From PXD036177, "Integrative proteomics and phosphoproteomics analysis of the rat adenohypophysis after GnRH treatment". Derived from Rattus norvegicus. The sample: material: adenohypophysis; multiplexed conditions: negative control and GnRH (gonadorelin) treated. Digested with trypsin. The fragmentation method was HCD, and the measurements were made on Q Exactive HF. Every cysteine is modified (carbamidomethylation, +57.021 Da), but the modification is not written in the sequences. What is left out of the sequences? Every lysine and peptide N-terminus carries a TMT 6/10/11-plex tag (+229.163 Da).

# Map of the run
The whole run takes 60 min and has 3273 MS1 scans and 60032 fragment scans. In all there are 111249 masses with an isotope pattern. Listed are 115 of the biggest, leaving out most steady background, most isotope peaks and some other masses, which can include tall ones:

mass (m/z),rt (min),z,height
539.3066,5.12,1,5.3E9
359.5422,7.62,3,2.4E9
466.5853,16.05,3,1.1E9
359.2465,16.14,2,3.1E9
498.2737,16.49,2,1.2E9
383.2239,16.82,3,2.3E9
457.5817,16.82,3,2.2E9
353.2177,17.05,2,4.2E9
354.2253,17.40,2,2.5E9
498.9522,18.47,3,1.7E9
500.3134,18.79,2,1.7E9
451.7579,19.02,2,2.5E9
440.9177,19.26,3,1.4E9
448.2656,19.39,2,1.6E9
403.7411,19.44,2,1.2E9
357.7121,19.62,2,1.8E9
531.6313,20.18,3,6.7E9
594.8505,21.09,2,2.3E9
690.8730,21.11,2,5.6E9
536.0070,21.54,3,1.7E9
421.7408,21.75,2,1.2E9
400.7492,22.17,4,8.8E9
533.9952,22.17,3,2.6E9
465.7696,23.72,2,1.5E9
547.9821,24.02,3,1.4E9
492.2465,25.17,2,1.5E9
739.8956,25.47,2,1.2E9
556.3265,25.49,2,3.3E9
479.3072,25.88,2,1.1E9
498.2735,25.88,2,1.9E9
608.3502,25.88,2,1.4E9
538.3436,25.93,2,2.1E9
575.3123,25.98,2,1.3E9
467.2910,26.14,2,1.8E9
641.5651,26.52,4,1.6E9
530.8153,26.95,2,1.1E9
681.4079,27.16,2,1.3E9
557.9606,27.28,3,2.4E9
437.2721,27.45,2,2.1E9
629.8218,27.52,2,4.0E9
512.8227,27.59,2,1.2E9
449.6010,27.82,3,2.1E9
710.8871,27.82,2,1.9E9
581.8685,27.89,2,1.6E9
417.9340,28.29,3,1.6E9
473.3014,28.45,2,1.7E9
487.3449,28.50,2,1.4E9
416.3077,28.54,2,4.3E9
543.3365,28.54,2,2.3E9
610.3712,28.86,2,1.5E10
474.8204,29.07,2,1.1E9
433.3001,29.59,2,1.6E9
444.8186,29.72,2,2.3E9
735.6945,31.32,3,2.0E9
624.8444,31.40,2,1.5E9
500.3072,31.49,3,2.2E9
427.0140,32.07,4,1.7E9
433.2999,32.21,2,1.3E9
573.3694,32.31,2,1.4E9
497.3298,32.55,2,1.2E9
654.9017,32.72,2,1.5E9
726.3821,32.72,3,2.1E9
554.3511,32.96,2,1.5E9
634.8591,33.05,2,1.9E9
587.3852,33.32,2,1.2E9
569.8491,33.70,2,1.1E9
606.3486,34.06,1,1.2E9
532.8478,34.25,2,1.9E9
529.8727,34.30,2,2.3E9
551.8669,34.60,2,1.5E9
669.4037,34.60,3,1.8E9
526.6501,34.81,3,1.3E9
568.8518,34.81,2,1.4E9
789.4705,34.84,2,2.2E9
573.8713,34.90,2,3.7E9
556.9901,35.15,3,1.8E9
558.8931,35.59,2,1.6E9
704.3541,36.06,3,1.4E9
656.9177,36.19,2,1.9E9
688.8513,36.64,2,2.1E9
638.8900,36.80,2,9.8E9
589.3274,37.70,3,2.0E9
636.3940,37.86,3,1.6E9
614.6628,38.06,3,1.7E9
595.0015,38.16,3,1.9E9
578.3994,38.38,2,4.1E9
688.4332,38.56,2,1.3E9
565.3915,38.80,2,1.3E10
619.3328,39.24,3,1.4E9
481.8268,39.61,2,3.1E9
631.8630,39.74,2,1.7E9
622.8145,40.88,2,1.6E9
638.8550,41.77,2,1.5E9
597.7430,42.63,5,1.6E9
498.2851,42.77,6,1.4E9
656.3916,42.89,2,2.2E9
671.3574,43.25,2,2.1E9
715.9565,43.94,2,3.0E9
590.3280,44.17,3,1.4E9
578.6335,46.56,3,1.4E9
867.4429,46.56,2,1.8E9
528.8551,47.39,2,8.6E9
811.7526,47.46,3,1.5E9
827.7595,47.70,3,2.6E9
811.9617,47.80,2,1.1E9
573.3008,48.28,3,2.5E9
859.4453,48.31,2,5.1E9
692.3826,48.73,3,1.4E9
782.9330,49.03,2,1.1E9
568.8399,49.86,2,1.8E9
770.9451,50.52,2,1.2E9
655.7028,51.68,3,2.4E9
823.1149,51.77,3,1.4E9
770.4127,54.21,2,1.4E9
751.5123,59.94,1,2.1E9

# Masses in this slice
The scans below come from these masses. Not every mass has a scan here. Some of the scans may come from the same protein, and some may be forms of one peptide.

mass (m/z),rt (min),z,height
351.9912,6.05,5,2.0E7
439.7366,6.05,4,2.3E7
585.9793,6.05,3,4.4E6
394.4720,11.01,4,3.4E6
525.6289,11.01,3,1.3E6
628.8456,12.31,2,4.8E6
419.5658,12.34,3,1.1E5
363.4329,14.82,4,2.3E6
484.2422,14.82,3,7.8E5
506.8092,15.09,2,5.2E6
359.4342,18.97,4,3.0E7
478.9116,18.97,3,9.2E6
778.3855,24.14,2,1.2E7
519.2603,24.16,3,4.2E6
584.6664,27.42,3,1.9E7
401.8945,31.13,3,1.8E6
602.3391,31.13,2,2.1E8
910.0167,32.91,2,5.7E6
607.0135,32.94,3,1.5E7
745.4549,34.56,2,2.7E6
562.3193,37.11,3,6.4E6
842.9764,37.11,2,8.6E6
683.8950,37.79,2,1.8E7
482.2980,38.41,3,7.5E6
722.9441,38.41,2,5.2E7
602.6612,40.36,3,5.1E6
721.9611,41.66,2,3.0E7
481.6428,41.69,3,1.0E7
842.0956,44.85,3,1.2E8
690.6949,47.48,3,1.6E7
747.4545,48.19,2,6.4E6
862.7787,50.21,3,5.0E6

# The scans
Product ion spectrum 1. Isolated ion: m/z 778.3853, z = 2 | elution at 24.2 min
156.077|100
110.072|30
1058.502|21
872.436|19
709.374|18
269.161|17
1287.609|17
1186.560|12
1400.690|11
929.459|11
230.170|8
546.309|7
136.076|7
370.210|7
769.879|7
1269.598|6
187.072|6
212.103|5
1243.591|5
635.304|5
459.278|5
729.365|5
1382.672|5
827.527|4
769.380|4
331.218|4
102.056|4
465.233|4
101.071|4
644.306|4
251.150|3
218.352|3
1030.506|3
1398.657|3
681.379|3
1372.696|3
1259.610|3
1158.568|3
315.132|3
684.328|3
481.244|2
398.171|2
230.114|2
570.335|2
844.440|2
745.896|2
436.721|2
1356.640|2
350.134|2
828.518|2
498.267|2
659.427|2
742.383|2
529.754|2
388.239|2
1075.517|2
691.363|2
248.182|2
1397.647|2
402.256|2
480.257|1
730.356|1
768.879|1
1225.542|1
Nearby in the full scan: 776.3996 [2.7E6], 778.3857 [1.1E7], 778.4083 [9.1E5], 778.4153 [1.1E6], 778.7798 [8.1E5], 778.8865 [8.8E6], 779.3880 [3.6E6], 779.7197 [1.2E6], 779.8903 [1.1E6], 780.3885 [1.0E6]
Top candidate: TGASYYGEQTLH
Assignment confidence: 0.99
From: Eukaryotic translation initiation factor 2A (Eif2a, A0A8I6GH40)
Assigned peaks: immonium Q = 101.071, immonium E = 102.056, immonium H = 110.072, immonium Y = 136.076, y(1) = 156.077, int GE = 187.072, int QT-18 = 212.103, int QT = 230.114, intact tag = 230.170, y(2)-18 = 251.150, y(2) = 269.161, int GEQ = 315.132, b(1) = 331.218, int YGE = 350.134, y(3) = 370.210, b(2) = 388.239, b(3) = 459.278, y(4)-18 = 480.257, y(4)-17 = 481.244, y(4) = 498.267, b(4) = 546.309, a(5) = 681.379, y(6) = 684.328, b(5)-18 = 691.363, b(5) = 709.374, precursor-18(2+) = 769.380, precursor-18(2+) iso1 = 769.879, a(6) = 844.440, b(6) = 872.436, b(7) = 929.459, a(8) = 1030.506, b(8) = 1058.502, a(9) = 1158.568, b(9) = 1186.560, y(11) = 1225.542, a(10) = 1259.610, b(10)-18 = 1269.598, b(10) = 1287.609, a(11) = 1372.696, b(11)-18 = 1382.672, b(11) = 1400.690

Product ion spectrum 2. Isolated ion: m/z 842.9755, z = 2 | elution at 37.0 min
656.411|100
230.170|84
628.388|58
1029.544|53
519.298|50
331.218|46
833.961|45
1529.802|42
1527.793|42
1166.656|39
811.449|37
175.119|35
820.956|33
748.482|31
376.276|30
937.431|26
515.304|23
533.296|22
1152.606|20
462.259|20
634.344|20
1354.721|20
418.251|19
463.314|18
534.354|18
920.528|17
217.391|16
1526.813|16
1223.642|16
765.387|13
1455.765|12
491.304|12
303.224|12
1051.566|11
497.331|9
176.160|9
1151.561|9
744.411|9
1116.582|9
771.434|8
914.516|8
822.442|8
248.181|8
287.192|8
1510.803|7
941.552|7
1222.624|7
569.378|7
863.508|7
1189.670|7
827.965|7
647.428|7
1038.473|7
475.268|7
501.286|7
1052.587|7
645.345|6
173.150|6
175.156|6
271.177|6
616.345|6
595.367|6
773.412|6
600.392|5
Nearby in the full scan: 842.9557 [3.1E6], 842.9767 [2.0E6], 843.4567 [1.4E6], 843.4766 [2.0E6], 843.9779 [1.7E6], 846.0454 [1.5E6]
Top candidate: TSTPQGLDSPALLR
Assignment confidence: 0.99
From: DNA damage inducible 1 homolog 2 (Ddi2, A0A8I5Y0Y2)
Assigned peaks: y(1) = 175.119, intact tag = 230.170, y(2)-17 = 271.177, a(1) = 303.224, b(1) = 331.218, b(2) = 418.251, a(3) = 491.304, b(3)-18 = 501.286, b(3) = 519.298, y(5) = 569.378, b(4) = 616.345, y(6) = 656.411, b(5) = 744.411, y(7) = 771.434, b(7) = 914.516, y(9) = 941.552, b(8) = 1029.544, b(9) = 1116.582, y(11) = 1166.656
Probably mixed in: TMATMGDTLASK [z=2] - y(1) = 376.276, b(2) = 462.259, b(3) = 533.296, b(4) = 634.344, y(4) = 647.428, y(5) = 748.482, b(5) = 765.387, y(6) = 863.508, y(7) = 920.528, b(7) = 937.431, y(8) = 1051.566, b(9) = 1151.561

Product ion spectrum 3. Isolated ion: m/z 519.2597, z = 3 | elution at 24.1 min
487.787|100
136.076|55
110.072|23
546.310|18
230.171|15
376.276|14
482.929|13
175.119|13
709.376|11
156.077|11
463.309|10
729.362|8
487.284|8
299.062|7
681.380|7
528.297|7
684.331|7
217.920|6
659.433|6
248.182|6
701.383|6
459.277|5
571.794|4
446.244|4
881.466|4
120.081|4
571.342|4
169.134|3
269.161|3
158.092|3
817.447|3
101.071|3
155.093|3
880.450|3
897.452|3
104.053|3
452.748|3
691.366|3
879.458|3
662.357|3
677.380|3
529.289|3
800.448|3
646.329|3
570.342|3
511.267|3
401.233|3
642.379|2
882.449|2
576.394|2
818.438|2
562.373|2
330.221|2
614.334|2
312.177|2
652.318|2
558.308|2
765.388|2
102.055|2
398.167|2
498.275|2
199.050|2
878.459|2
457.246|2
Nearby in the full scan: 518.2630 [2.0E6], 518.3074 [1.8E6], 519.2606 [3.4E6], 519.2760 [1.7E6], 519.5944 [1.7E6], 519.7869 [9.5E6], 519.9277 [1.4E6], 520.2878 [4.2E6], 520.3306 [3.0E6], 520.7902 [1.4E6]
Same neutral mass as scan 1, in a different charge state and at about the same time. The peaks in common include that scan's b(3), b(4), b(5), y(1), y(2), y(4) and y(6).
Top candidate: TGASYYGEQTLH
Assignment confidence: 0.99
From: Eukaryotic translation initiation factor 2A (Eif2a, A0A8I6GH40)
Assigned peaks: immonium Q = 101.071, immonium E = 102.055, immonium H = 110.072, immonium Y = 136.076, y(1) = 156.077, intact tag = 230.171, y(2) = 269.161, b(3) = 459.277, y(4) = 498.275, b(4)-18 = 528.297, b(4) = 546.310, a(5) = 681.380, y(6) = 684.331, b(5)-18 = 691.366, b(5) = 709.376

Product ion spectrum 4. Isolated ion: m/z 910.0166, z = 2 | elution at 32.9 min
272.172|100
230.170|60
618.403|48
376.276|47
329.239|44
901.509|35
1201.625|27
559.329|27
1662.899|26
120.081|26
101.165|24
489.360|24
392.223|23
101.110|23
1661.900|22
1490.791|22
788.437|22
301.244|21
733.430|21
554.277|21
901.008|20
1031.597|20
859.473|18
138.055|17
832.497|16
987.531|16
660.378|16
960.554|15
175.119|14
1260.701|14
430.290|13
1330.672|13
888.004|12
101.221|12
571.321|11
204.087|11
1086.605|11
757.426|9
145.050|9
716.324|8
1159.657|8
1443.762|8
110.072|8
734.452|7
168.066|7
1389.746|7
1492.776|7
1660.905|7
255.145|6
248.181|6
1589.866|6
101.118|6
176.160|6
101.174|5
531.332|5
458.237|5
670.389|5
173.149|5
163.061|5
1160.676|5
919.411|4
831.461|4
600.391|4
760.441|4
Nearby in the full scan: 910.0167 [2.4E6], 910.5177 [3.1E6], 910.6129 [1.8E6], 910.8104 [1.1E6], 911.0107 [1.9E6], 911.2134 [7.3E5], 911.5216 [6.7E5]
Top candidate: VTETQAQVDELK
Assignment confidence: 0.99
From: Vesicle-associated membrane protein 7 (Vamp7, Q9JHW5)
Assigned peaks: intact tag = 230.170, a(1) = 301.244, b(1) = 329.239, y(1) = 376.276, b(2) = 430.290, y(2) = 489.360, a(3) = 531.332, b(3) = 559.329, y(8)-18(2+) = 571.321, y(3)-18 = 600.391, y(3) = 618.403, b(4) = 660.378, y(4) = 733.430, a(5) = 760.441, b(5) = 788.437, y(5) = 832.497, b(6) = 859.473, precursor-18(2+) = 901.008, precursor-17(2+) = 901.509, y(6) = 960.554, b(7) = 987.531, y(7) = 1031.597, b(8) = 1086.605, y(8) = 1159.657, b(9) = 1201.625, y(9) = 1260.701, b(10) = 1330.672, y(10) = 1389.746, b(11) = 1443.762, y(11) = 1490.791

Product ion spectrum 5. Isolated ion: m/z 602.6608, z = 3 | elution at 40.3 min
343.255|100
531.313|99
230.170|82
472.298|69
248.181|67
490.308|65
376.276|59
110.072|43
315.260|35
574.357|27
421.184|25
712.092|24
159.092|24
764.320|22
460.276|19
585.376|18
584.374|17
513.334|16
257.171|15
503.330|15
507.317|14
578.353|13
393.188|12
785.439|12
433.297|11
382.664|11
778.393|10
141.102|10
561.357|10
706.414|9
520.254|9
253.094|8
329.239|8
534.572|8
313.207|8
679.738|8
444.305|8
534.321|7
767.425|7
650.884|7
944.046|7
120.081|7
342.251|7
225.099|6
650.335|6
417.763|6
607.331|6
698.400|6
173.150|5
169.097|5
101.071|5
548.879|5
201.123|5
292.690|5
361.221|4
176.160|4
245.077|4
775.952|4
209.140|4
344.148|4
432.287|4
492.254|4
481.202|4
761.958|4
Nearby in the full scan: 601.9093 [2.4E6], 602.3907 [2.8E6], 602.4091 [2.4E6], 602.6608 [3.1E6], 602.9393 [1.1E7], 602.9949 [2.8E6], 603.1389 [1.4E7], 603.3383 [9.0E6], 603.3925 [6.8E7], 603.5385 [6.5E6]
Top candidate: VPSNASWEQAMK
Assignment confidence: 0.90
From: Pre-mRNA processing factor 40 homolog A (Prpf40a, A0A8I5ZVY5)
Assigned peaks: immonium Q = 101.071, immonium W = 159.092, intact tag = 230.170, b(1) = 329.239, y(1) = 376.276, y(2) = 507.317, y(3) = 578.353, b(5) = 698.400, y(4) = 706.414, b(6)-18 = 767.425, b(6) = 785.439

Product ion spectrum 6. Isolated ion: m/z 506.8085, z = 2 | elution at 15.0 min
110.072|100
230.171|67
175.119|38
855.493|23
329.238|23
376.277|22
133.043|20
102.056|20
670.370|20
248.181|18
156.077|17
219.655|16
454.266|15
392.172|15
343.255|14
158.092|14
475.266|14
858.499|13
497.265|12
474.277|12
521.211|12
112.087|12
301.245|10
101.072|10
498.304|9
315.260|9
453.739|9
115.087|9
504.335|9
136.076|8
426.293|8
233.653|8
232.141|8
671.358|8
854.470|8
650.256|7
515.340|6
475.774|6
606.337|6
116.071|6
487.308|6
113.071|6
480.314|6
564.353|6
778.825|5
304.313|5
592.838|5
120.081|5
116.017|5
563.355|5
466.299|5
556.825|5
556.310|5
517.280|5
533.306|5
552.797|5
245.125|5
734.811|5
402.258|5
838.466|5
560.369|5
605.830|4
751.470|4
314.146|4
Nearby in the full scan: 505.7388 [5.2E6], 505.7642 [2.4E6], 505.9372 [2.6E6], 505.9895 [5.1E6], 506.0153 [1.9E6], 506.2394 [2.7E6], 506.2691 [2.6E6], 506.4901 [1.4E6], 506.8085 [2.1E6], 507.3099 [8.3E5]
Top candidate: IHTGLSR
Assignment confidence: 0.95
From: 2-oxoglutarate dehydrogenase-like, mitochondrial (Ogdhl, D3ZQD3)
Assigned peaks: immonium H = 110.072, immonium R-17 = 112.087, y(1)-17 = 158.092, y(1) = 175.119, intact tag = 230.171, y(2)-17 = 245.125, a(1) = 315.260, b(1) = 343.255, b(2) = 480.314, y(5) = 533.306, b(3)-18 = 563.355, y(6) = 670.370, b(5) = 751.470

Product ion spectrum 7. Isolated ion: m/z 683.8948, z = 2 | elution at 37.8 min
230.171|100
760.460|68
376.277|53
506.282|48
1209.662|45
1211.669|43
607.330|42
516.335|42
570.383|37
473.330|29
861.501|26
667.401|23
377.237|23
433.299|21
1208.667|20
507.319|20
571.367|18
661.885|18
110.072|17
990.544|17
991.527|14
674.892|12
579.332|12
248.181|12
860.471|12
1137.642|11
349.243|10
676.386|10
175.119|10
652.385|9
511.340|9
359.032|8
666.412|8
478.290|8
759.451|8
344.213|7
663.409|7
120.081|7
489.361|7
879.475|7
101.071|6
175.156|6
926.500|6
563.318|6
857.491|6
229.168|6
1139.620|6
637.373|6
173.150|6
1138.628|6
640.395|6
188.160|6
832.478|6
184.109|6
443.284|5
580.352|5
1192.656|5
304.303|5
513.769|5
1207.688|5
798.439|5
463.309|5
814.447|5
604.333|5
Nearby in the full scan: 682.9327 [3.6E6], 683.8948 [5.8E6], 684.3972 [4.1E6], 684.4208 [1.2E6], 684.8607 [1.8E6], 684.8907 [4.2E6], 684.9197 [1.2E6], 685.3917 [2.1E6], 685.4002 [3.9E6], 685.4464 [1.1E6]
Top candidate: FETPGVMK
Assignment confidence: 0.99
From: 2-oxoglutarate dehydrogenase-like, mitochondrial (Ogdhl, D3ZQD3)
Assigned peaks: immonium F = 120.081, intact tag = 230.171, a(1) = 349.243, y(1) = 376.277, b(1) = 377.237, a(2) = 478.290, b(2) = 506.282, y(2) = 507.319, a(3) = 579.332, b(3) = 607.330, y(4) = 663.409, precursor-18(2+) = 674.892, y(5) = 760.460, a(6) = 832.478, b(6) = 860.471, y(6) = 861.501, y(7) = 990.544, b(7) = 991.527

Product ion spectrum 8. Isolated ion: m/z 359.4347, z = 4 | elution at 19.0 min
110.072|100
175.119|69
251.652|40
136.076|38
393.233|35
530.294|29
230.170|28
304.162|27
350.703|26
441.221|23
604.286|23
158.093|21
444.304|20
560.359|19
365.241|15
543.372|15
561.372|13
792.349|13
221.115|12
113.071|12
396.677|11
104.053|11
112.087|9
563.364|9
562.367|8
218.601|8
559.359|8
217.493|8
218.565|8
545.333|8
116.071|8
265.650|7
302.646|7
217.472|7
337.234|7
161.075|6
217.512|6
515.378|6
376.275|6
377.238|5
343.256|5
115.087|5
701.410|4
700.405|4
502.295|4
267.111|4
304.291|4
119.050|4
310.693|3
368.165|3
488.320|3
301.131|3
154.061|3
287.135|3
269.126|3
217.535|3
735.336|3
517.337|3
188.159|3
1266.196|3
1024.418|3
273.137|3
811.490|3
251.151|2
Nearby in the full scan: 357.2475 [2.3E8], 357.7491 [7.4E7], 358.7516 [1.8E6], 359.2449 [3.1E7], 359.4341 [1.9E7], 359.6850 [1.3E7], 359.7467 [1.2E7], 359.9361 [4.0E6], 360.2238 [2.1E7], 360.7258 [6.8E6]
Top candidate: YHLGMYHER
Assignment confidence: 0.99
From: 2-oxoglutarate dehydrogenase-like, mitochondrial (Ogdhl, D3ZQD3)
Assigned peaks: immonium M = 104.053, immonium H = 110.072, immonium R-17 = 112.087, immonium Y = 136.076, y(1)-17 = 158.093, y(1) = 175.119, y(3)(2+) = 221.115, intact tag = 230.170, int HL = 251.151, b(2)(2+) = 265.650, int HE = 267.111, int YH-28 = 273.137, y(2)-17 = 287.135, int YH = 301.131, y(4)(2+) = 302.646, y(2) = 304.162, b(4)(2+) = 350.703, a(1) = 365.241, y(5)(2+) = 368.165, b(1) = 393.233, y(6)(2+) = 396.677, y(3) = 441.221, a(2) = 502.295, b(2) = 530.294, y(4) = 604.286, b(4) = 700.405, y(6) = 792.349

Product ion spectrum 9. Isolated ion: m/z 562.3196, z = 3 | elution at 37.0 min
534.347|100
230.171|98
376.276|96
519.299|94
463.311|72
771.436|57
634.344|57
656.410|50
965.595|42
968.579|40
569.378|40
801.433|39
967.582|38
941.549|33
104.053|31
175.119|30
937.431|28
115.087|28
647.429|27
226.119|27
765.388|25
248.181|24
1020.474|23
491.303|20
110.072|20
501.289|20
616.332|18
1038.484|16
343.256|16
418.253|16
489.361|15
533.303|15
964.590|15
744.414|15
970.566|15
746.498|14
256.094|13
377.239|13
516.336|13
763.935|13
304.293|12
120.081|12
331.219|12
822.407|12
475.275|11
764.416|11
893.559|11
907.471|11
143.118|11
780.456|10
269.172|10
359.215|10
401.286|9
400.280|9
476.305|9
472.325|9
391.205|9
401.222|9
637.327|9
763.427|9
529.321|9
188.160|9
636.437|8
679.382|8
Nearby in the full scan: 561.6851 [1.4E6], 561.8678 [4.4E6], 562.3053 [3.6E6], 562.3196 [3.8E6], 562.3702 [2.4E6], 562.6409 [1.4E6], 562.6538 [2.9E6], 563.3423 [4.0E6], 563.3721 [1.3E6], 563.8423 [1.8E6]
Same neutral mass as scan 2, at another charge and at about the same time. Shared peaks include scan 2's b(2), b(3), b(5), y(1), y(5), y(6), y(7) and y(9).
Top candidate: TSTPQGLDSPALLR
Assignment confidence: 0.99
From: DNA damage inducible 1 homolog 2 (Ddi2, A0A8I5Y0Y2)
Assigned peaks: y(1) = 175.119, intact tag = 230.171, b(1) = 331.219, y(3) = 401.286, b(2) = 418.253, y(4) = 472.325, a(3) = 491.303, b(3)-18 = 501.289, b(3) = 519.299, y(5) = 569.378, y(6) = 656.410, b(5) = 744.414, y(7) = 771.436, b(6) = 801.433, y(9) = 941.549

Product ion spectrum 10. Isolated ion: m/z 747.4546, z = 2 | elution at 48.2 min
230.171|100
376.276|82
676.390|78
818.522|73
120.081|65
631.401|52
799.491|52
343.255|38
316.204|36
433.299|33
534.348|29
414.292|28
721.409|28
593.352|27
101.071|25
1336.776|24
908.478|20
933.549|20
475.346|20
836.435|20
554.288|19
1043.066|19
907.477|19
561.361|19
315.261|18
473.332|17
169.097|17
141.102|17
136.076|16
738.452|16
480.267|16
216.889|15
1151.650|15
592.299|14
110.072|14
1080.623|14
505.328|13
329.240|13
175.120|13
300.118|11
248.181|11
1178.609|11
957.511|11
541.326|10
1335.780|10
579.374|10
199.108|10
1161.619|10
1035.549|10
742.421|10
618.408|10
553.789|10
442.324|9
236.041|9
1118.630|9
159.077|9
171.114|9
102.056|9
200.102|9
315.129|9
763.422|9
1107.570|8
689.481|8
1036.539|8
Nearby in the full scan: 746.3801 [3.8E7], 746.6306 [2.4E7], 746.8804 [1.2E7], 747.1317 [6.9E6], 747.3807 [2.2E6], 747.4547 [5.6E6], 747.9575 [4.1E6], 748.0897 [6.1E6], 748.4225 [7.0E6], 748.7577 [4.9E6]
Top candidate: LAFN[Deamidated]SLLEK
Assignment confidence: 0.99
From: Pre-mRNA processing factor 40 homolog A (Prpf40a, A0A8I5ZVY5)
Assigned peaks: immonium E = 102.056, immonium F = 120.081, intact tag = 230.171, a(1) = 315.261, b(1) = 343.255, y(1) = 376.276, b(2) = 414.292, b(3) = 561.361, y(3) = 618.408, b(4) = 676.390, precursor-18(2+) = 738.452, b(5) = 763.422, y(5) = 818.522, y(6) = 933.549, y(7) = 1080.623, b(8) = 1118.630, y(8) = 1151.650

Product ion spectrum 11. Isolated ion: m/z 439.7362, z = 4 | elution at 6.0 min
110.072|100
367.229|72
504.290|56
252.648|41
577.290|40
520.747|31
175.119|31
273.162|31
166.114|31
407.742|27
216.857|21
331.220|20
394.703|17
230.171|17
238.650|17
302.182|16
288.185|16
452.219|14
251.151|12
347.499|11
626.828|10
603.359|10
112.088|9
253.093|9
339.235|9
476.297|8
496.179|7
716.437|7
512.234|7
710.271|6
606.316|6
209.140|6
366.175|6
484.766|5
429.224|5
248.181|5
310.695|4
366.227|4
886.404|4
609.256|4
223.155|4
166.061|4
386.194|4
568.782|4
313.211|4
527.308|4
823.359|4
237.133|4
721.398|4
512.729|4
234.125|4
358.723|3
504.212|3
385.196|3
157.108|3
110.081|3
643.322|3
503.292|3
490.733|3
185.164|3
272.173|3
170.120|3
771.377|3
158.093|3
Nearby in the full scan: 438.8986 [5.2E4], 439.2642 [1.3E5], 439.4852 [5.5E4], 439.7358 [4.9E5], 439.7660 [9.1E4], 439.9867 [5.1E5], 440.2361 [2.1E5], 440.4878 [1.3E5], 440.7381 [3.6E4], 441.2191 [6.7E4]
Top candidate: HHVLHDQDVDRR
Assignment confidence: 0.99
From: 2-oxoglutarate dehydrogenase-like, mitochondrial (Ogdhl, D3ZQD3)
Assigned peaks: immonium H = 110.072, immonium R-17 = 112.088, y(1)-18 = 157.108, y(1)-17 = 158.093, y(2)(2+) = 166.114, y(1) = 175.119, int HV-28 = 209.140, int LH-28 = 223.155, intact tag = 230.171, int HV = 237.133, int LH = 251.151, b(2)(2+) = 252.648, int HD = 253.093, y(4)(2+) = 273.162, b(3)(2+) = 302.182, y(2)-18 = 313.211, y(2) = 331.220, a(1) = 339.235, y(8)(3+) = 347.499, b(4)(2+) = 358.723, int LHD = 366.175, b(1) = 367.229, y(9)(3+) = 385.196, y(6)-17(2+) = 386.194, y(6)(2+) = 394.703, y(3)-17 = 429.224, y(7)(2+) = 452.219, a(2) = 476.297, b(6)(2+) = 484.766, int HDQD = 496.179, b(2) = 504.290, y(8)-17(2+) = 512.234, y(8)(2+) = 520.747, y(4)-18 = 527.308, y(9)-17(2+) = 568.782, y(9)(2+) = 577.290, b(3) = 603.359, b(8)(2+) = 606.316, y(10)(2+) = 626.828, y(5)-17 = 643.322, b(4) = 716.437, y(6)-17 = 771.377, y(7)-17 = 886.404

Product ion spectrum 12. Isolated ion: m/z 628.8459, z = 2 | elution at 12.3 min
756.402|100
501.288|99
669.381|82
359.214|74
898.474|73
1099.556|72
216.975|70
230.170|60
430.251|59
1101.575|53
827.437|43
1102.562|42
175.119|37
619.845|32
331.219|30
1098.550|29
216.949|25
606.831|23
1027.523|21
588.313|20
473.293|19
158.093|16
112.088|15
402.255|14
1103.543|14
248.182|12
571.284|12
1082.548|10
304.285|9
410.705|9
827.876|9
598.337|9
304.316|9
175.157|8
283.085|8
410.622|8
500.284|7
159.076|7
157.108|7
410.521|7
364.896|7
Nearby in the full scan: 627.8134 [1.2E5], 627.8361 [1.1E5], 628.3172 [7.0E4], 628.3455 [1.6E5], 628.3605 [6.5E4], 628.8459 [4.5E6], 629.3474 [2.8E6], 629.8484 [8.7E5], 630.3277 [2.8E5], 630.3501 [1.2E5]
Top candidate: EAAPAPTTGGR
Assignment confidence: 0.99
From: Similar to human chromosome 1 open reading frame 52 (C2h1orf52, A0A8I6AL75)
Assigned peaks: immonium R-17 = 112.088, y(1)-18 = 157.108, y(1)-17 = 158.093, int TG = 159.076, y(1) = 175.119, intact tag = 230.170, a(1) = 331.219, b(1) = 359.214, a(2) = 402.255, b(2) = 430.251, a(3) = 473.293, b(3) = 501.288, y(6)-17 = 571.284, y(6) = 588.313, b(4) = 598.337, precursor-18(2+) = 619.845, b(5) = 669.381, y(8) = 756.402, y(9) = 827.437, y(10) = 898.474

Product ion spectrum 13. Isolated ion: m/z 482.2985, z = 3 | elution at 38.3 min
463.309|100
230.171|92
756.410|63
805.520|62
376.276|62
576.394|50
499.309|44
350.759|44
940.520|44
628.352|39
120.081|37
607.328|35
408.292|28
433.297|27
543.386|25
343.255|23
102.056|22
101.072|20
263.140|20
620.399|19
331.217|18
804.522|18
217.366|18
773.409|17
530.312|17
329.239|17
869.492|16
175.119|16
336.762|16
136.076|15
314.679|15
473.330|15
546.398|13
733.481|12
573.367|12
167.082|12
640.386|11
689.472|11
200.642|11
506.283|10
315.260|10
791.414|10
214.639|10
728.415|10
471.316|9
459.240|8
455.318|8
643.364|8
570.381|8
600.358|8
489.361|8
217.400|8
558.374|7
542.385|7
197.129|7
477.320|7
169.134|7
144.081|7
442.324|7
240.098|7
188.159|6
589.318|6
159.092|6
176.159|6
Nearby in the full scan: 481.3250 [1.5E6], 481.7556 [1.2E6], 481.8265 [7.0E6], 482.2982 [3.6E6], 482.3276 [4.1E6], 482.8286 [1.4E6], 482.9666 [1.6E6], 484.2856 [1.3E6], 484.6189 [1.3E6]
Top candidate: TPAEQLLSK
Assignment confidence: 0.99
From: Pre-mRNA processing factor 40 homolog A (Prpf40a, A0A8I5ZVY5)
Assigned peaks: immonium Q = 101.072, immonium E = 102.056, intact tag = 230.171, b(1) = 331.217, y(1) = 376.276, y(2) = 463.309, a(3) = 471.316, b(3) = 499.309, y(3) = 576.394, a(4) = 600.358, b(4) = 628.352, y(4) = 689.472, a(5) = 728.415, b(5) = 756.410, b(6) = 869.492

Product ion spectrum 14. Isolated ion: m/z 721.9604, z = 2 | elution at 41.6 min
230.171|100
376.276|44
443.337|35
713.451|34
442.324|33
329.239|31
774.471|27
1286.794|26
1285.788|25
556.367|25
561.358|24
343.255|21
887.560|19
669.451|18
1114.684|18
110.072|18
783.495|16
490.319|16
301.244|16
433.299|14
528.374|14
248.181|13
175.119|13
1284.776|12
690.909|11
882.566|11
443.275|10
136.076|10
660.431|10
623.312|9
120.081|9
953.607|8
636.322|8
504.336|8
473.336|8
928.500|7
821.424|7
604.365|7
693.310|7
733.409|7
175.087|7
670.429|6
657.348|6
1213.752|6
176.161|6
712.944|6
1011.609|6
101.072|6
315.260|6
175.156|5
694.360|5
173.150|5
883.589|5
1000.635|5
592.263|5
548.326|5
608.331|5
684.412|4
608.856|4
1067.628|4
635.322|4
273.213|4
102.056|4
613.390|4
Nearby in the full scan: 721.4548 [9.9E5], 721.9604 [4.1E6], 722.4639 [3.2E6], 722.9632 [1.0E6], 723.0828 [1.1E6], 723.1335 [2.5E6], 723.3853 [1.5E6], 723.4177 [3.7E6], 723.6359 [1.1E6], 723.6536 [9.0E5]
Top candidate: VNIINVANK
Assignment confidence: 0.99
From: Eukaryotic translation initiation factor 2A (Eif2a, A0A8I6GH40)
Assigned peaks: intact tag = 230.171, a(1) = 301.244, b(1) = 329.239, y(1) = 376.276, y(2) = 490.319, a(3) = 528.374, b(3) = 556.367, y(3) = 561.358, y(4) = 660.431, b(4) = 669.451, precursor-17(2+) = 713.451, y(5) = 774.471, b(5) = 783.495, b(6) = 882.566, y(6) = 887.560, b(7) = 953.607, y(7) = 1000.635, y(8) = 1114.684

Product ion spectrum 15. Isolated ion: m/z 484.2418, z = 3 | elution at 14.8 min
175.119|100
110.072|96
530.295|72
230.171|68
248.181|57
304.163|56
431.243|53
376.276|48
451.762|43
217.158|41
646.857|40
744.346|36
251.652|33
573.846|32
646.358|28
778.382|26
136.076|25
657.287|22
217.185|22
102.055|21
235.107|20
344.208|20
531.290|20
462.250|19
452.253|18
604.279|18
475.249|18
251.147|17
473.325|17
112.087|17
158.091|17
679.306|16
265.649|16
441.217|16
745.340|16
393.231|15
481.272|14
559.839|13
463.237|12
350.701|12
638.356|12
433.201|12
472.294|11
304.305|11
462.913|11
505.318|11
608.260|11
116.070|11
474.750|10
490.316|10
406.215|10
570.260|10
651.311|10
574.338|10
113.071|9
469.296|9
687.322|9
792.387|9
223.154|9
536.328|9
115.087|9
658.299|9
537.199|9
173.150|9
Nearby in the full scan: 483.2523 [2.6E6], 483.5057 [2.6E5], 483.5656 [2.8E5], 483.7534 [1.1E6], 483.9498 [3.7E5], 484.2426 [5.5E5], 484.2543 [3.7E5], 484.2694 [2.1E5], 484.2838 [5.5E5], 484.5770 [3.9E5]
Relative to scan 8, this peptide measures about 15.99 Da heavier. The peaks in common include scan 8's b(1), b(2), b(2)(2+), b(4)(2+), y(1), y(2), y(3) and y(4).
Top candidate: YHLGM[Oxidation]YHER
Assignment confidence: 0.99
From: 2-oxoglutarate dehydrogenase-like, mitochondrial (Ogdhl, D3ZQD3)
Assigned peaks: immonium E = 102.055, immonium H = 110.072, immonium R-17 = 112.087, immonium Y = 136.076, y(1)-17 = 158.091, y(1) = 175.119, intact tag = 230.171, b(2)(2+) = 265.649, y(2) = 304.163, b(4)(2+) = 350.701, b(1) = 393.231, y(3) = 441.217, b(2) = 530.295, y(4) = 604.279, y(5)-64 = 687.322

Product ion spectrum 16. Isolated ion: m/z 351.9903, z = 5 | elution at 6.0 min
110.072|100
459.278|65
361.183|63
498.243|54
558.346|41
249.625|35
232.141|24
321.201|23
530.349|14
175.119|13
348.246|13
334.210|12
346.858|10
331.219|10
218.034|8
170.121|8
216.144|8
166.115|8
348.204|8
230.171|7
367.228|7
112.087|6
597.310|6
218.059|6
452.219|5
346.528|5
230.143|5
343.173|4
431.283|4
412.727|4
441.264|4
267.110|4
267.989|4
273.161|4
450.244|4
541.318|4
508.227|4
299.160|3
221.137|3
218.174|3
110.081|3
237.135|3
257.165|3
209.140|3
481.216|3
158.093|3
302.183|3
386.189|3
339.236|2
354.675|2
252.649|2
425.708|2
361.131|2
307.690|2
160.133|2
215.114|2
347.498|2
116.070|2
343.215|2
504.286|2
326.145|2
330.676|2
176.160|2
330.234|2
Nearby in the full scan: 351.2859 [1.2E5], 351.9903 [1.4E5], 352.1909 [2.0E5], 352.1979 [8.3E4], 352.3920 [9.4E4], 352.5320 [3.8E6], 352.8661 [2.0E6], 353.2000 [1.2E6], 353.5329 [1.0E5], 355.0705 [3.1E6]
Same neutral mass as scan 11, in a different charge state and at about the same time. The peaks in common include scan 11's b(2)(2+), b(3)(2+), y(1), y(2), y(2)(2+), y(4)(2+), y(7)(2+) and y(8)(3+).
Top candidate: HHVLHDQDVDRR
Assignment confidence: 0.99
From: 2-oxoglutarate dehydrogenase-like, mitochondrial (Ogdhl, D3ZQD3)
Assigned peaks: immonium H = 110.072, immonium R-17 = 112.087, y(1)-17 = 158.093, y(2)(2+) = 166.115, y(1) = 175.119, y(3)-17(2+) = 215.114, intact tag = 230.171, b(2)(2+) = 252.649, y(4)(2+) = 273.161, b(3)(2+) = 302.183, y(5)(2+) = 330.676, y(2) = 331.219, a(1) = 339.236, y(8)(3+) = 347.498, b(1) = 367.228, y(6)-17(2+) = 386.189, y(7)(2+) = 452.219, b(2) = 504.286, b(8)-18(2+) = 597.310

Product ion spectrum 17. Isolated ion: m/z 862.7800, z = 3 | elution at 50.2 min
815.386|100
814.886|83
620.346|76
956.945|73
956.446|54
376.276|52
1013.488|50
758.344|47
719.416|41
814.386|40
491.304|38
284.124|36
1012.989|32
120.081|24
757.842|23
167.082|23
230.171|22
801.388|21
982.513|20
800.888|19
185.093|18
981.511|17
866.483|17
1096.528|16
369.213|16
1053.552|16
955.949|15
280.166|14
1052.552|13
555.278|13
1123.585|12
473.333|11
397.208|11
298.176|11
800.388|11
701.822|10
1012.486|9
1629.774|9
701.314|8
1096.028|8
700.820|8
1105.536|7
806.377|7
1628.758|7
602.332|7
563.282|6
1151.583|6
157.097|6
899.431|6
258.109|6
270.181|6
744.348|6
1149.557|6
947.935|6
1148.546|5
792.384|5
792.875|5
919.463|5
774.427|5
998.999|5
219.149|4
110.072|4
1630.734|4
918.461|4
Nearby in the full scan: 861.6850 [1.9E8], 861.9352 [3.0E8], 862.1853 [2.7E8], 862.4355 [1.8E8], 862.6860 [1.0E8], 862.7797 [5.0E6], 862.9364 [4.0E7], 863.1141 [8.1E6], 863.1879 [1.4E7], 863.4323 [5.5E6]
Top candidate: HWLDSPWPGFFNVDGEPK
Assignment confidence: 0.65
Other contenders: something else (0.35)
From: 2-oxoglutarate dehydrogenase-like, mitochondrial (Ogdhl, D3ZQD3), if the peptide is right
Assigned peaks: immonium H = 110.072, immonium F = 120.081, intact tag = 230.171, y(1) = 376.276, y(2) = 473.333, y(5) = 774.427, b(11)(2+) = 800.388, b(11)(2+) iso1 = 800.888, b(11)(2+) iso2 = 801.388, b(14)-17(2+) = 955.949, a(7) = 1123.585, b(7) = 1151.583

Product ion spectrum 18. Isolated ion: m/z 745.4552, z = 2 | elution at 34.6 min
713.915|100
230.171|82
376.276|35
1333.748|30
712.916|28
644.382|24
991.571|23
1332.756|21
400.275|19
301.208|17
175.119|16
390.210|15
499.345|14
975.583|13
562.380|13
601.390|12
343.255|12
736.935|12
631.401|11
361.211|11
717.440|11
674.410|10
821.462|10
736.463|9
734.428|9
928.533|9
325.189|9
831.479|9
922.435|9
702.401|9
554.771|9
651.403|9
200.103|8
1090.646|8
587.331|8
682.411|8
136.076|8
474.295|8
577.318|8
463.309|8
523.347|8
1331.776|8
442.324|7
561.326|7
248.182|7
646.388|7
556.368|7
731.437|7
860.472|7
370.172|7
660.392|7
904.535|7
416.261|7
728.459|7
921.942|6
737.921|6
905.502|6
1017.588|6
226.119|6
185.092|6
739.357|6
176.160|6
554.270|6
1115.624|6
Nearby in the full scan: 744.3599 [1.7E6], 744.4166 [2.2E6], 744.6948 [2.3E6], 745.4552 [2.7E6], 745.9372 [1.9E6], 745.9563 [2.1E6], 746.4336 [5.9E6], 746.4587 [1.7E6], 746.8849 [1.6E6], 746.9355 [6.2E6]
Top candidate: AVVGLSGDVSK
Assignment confidence: 0.99
From: VPS8 subunit of CORVET complex (Vps8, A0A8I5XWN5)
Assigned peaks: intact tag = 230.171, b(1) = 301.208, y(1) = 376.276, b(2) = 400.275, y(2) = 463.309, b(3) = 499.345, b(4) = 556.368, y(3) = 562.380, y(5) = 734.428, precursor-17(2+) = 736.935, y(6) = 821.462, b(8) = 928.533, y(8) = 991.571, y(9) = 1090.646
Probably mixed in: FAELQSPNK [z=2] - b(3) = 577.318, y(4) = 674.410, b(6) = 905.502, y(8) = 1115.624

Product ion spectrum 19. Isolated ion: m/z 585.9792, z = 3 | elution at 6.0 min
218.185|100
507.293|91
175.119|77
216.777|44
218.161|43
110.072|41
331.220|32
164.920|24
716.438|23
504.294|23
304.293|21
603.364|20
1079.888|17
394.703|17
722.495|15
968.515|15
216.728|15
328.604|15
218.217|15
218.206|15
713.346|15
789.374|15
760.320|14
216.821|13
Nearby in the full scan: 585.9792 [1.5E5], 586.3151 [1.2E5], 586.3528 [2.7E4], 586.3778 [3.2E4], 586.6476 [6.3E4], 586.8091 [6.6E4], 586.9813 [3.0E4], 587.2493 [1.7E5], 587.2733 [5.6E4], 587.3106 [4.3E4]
Same neutral mass as scan 11, in a different charge state and at about the same time. The peaks in common include scan 11's b(2), b(3), b(4), y(1), y(2) and y(6)(2+).
Top candidate: HHVLHDQDVDRR
Assignment confidence: 0.99
From: 2-oxoglutarate dehydrogenase-like, mitochondrial (Ogdhl, D3ZQD3)
Assigned peaks: immonium H = 110.072, y(1) = 175.119, y(2) = 331.220, y(6)(2+) = 394.703, b(2) = 504.294, b(3) = 603.364, b(10)(2+) = 713.346, b(4) = 716.438, b(6) = 968.515

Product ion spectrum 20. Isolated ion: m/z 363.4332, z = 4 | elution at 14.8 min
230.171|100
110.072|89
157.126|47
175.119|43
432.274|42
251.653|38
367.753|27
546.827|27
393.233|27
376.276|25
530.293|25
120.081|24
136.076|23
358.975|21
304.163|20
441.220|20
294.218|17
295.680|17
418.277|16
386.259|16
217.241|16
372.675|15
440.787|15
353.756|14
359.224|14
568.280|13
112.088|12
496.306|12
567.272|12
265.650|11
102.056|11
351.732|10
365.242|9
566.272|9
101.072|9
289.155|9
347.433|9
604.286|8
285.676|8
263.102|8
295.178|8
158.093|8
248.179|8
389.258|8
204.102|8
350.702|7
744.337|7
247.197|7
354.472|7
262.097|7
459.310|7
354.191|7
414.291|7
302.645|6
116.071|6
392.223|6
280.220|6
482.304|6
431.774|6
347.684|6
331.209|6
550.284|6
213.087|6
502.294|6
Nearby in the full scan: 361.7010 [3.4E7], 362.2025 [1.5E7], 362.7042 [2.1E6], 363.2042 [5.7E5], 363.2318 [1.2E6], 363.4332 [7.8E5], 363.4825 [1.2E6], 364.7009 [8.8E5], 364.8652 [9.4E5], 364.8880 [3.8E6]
The same neutral mass as scan 15, in a different charge state and at about the same time. Recurring here: scan 15's b(1), b(2), b(2)(2+), b(4)(2+), y(1), y(2), y(3) and y(4).
Top candidate: YHLGM[Oxidation]YHER
Assignment confidence: 0.99
From: 2-oxoglutarate dehydrogenase-like, mitochondrial (Ogdhl, D3ZQD3)
Assigned peaks: immonium E = 102.056, immonium H = 110.072, immonium R-17 = 112.088, immonium Y = 136.076, y(1)-17 = 158.093, y(1) = 175.119, intact tag = 230.171, b(2)(2+) = 265.650, y(4)(2+) = 302.645, y(2) = 304.163, precursor-64(4+) = 347.433, precursor-64(4+) iso1 = 347.684, b(4)(2+) = 350.702, a(1) = 365.242, b(1) = 393.233, y(3) = 441.220, a(2) = 502.294, b(2) = 530.293, y(4) = 604.286

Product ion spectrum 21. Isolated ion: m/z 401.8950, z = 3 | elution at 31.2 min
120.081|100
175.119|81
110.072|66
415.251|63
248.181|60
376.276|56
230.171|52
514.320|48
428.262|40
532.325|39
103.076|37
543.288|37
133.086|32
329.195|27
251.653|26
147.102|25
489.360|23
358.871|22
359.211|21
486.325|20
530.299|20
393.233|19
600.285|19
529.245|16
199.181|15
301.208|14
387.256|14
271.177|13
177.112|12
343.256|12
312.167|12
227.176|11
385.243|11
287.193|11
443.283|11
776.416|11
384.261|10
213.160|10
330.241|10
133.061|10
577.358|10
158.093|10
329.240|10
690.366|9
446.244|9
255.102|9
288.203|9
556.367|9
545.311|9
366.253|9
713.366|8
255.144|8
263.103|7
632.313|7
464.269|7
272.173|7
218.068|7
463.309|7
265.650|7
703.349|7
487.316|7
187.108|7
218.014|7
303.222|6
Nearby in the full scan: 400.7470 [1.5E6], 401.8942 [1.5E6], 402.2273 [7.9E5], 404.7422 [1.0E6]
Top candidate: GQVFDVGPR
Assignment confidence: 0.99
From: Mitogen-activated protein kinase 1 (Mapk1, P63086)
Assigned peaks: immonium F = 120.081, y(1)-17 = 158.093, y(1) = 175.119, intact tag = 230.171, y(2)-17 = 255.144, y(2) = 272.173, b(1) = 287.193, y(3)-17 = 312.167, y(3) = 329.195, a(2) = 387.256, b(2) = 415.251, y(4) = 428.262, a(3) = 486.325, b(3) = 514.320, y(5) = 543.288, y(6) = 690.366, b(5) = 776.416

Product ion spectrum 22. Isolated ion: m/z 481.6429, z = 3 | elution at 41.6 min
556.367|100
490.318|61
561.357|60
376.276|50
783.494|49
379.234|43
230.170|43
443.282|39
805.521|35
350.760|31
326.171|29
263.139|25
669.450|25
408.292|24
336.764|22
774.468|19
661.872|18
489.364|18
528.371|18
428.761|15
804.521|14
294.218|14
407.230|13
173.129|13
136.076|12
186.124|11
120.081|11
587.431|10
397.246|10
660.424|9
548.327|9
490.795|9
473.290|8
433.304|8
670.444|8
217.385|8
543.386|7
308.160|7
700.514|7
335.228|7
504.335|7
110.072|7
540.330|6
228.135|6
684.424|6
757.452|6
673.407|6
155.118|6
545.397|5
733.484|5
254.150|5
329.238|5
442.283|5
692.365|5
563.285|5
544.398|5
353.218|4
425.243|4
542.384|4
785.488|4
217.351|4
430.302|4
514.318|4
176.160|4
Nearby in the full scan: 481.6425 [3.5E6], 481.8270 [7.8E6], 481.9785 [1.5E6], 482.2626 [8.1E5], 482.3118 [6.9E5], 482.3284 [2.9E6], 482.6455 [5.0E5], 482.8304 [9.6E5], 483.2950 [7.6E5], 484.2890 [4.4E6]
Same neutral mass as scan 14, at another charge and at about the same time. The peaks in common include that scan's b(3), b(4), b(5), y(1), y(2), y(3), y(4) and y(5).
Top candidate: VNIINVANK
Assignment confidence: 0.99
From: Eukaryotic translation initiation factor 2A (Eif2a, A0A8I6GH40)
Assigned peaks: int NI = 228.135, intact tag = 230.170, b(1) = 329.238, y(1) = 376.276, b(2) = 443.282, y(2)-17 = 473.290, y(2) = 490.318, a(3) = 528.371, b(3) = 556.367, y(3) = 561.357, y(4) = 660.424, b(4) = 669.450, y(5) = 774.468, b(5) = 783.494

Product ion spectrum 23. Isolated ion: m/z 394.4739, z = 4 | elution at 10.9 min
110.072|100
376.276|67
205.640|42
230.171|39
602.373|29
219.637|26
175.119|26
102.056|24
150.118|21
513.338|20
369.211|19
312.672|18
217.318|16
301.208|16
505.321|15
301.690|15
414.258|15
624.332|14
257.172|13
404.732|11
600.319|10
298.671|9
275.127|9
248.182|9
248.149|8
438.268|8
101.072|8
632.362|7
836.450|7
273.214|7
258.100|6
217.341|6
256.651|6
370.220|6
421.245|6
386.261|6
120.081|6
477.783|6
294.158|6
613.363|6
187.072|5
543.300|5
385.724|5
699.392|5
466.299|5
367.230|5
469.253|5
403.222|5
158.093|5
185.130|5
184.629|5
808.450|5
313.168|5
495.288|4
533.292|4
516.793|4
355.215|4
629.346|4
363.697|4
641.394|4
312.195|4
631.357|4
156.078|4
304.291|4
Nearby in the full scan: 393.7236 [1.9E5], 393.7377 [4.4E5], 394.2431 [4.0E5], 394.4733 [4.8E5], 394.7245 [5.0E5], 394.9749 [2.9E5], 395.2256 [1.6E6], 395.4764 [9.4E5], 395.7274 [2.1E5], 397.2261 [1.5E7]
Top candidate: M[Oxidation]PFLEAAGHK
Assignment confidence: 0.90
From: Carbohydrate sulfotransferase 2 (rCG_25901, A6I254)
Assigned peaks: immonium E = 102.056, immonium H = 110.072, immonium F = 120.081, intact tag = 230.171, y(2)(2+) = 257.172, y(1) = 376.276, y(6)(2+) = 421.245, y(7)(2+) = 477.783, y(2) = 513.338, b(9)(2+) = 600.319, y(4) = 641.394

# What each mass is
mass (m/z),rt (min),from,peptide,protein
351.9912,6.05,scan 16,HHVLHDQDVDRR,Ogdhl
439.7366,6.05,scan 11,HHVLHDQDVDRR,Ogdhl
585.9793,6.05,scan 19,HHVLHDQDVDRR,Ogdhl
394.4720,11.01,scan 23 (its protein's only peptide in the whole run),M[Oxidation]PFLEAAGHK,Carbohydrate sulfotransferase 2 (A6I254) (rests on one peptide)
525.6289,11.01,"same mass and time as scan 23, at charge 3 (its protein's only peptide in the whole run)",M[Oxidation]PFLEAAGHK,Carbohydrate sulfotransferase 2 (A6I254) (rests on one peptide)
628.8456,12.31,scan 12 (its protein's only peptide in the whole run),EAAPAPTTGGR,C2h1orf52 (rests on one peptide)
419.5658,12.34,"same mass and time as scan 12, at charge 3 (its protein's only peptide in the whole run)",EAAPAPTTGGR,C2h1orf52 (rests on one peptide)
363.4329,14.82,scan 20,YHLGM[Oxidation]YHER,Ogdhl
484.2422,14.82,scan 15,YHLGM[Oxidation]YHER,Ogdhl
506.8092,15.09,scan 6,IHTGLSR,Ogdhl
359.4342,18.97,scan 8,YHLGMYHER,Ogdhl
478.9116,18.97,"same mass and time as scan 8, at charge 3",YHLGMYHER,Ogdhl
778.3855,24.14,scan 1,TGASYYGEQTLH,Eif2a
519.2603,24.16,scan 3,TGASYYGEQTLH,Eif2a
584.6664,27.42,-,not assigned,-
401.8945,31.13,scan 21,GQVFDVGPR,Mapk1
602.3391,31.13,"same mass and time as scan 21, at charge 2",GQVFDVGPR,Mapk1
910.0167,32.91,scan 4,VTETQAQVDELK,Vamp7
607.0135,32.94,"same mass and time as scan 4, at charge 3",VTETQAQVDELK,Vamp7
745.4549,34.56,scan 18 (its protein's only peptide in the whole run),AVVGLSGDVSK,Vps8 (rests on one peptide)
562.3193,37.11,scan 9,TSTPQGLDSPALLR,Ddi2
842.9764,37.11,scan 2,TSTPQGLDSPALLR,Ddi2
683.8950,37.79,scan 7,FETPGVMK,Ogdhl
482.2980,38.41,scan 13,TPAEQLLSK,Prpf40a
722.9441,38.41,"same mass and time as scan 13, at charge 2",TPAEQLLSK,Prpf40a
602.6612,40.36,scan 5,VPSNASWEQAMK,Prpf40a
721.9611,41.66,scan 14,VNIINVANK,Eif2a
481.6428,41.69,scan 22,VNIINVANK,Eif2a
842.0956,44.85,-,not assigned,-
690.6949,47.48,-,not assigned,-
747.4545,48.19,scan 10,LAFN[Deamidated]SLLEK,Prpf40a
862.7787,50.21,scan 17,HWLDSPWPGFFNVDGEPK (uncertain),"Ogdhl, if the peptide is right"

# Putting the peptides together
- Scans 1, 3, 14 and 22: 2 peptides of Eukaryotic translation initiation factor 2A (Eif2a, A0A8I6GH40). These scans cover residues 67-75 and 293-304 of its 628 residues.
- Scans 5, 10 and 13: 3 peptides of Pre-mRNA processing factor 40 homolog A (Prpf40a, A0A8I5ZVY5). These scans cover residues 253-261, 464-475 and 778-786 of its 1016 residues.
- Scans 6, 7, 8, 11, 15, 16, 19 and 20: 4 peptides of 2-oxoglutarate dehydrogenase-like, mitochondrial (Ogdhl, D3ZQD3). These scans cover residues 225-232, 336-344, 618-624 and 674-685 of its 1010 residues. Scan 17 may belong here too.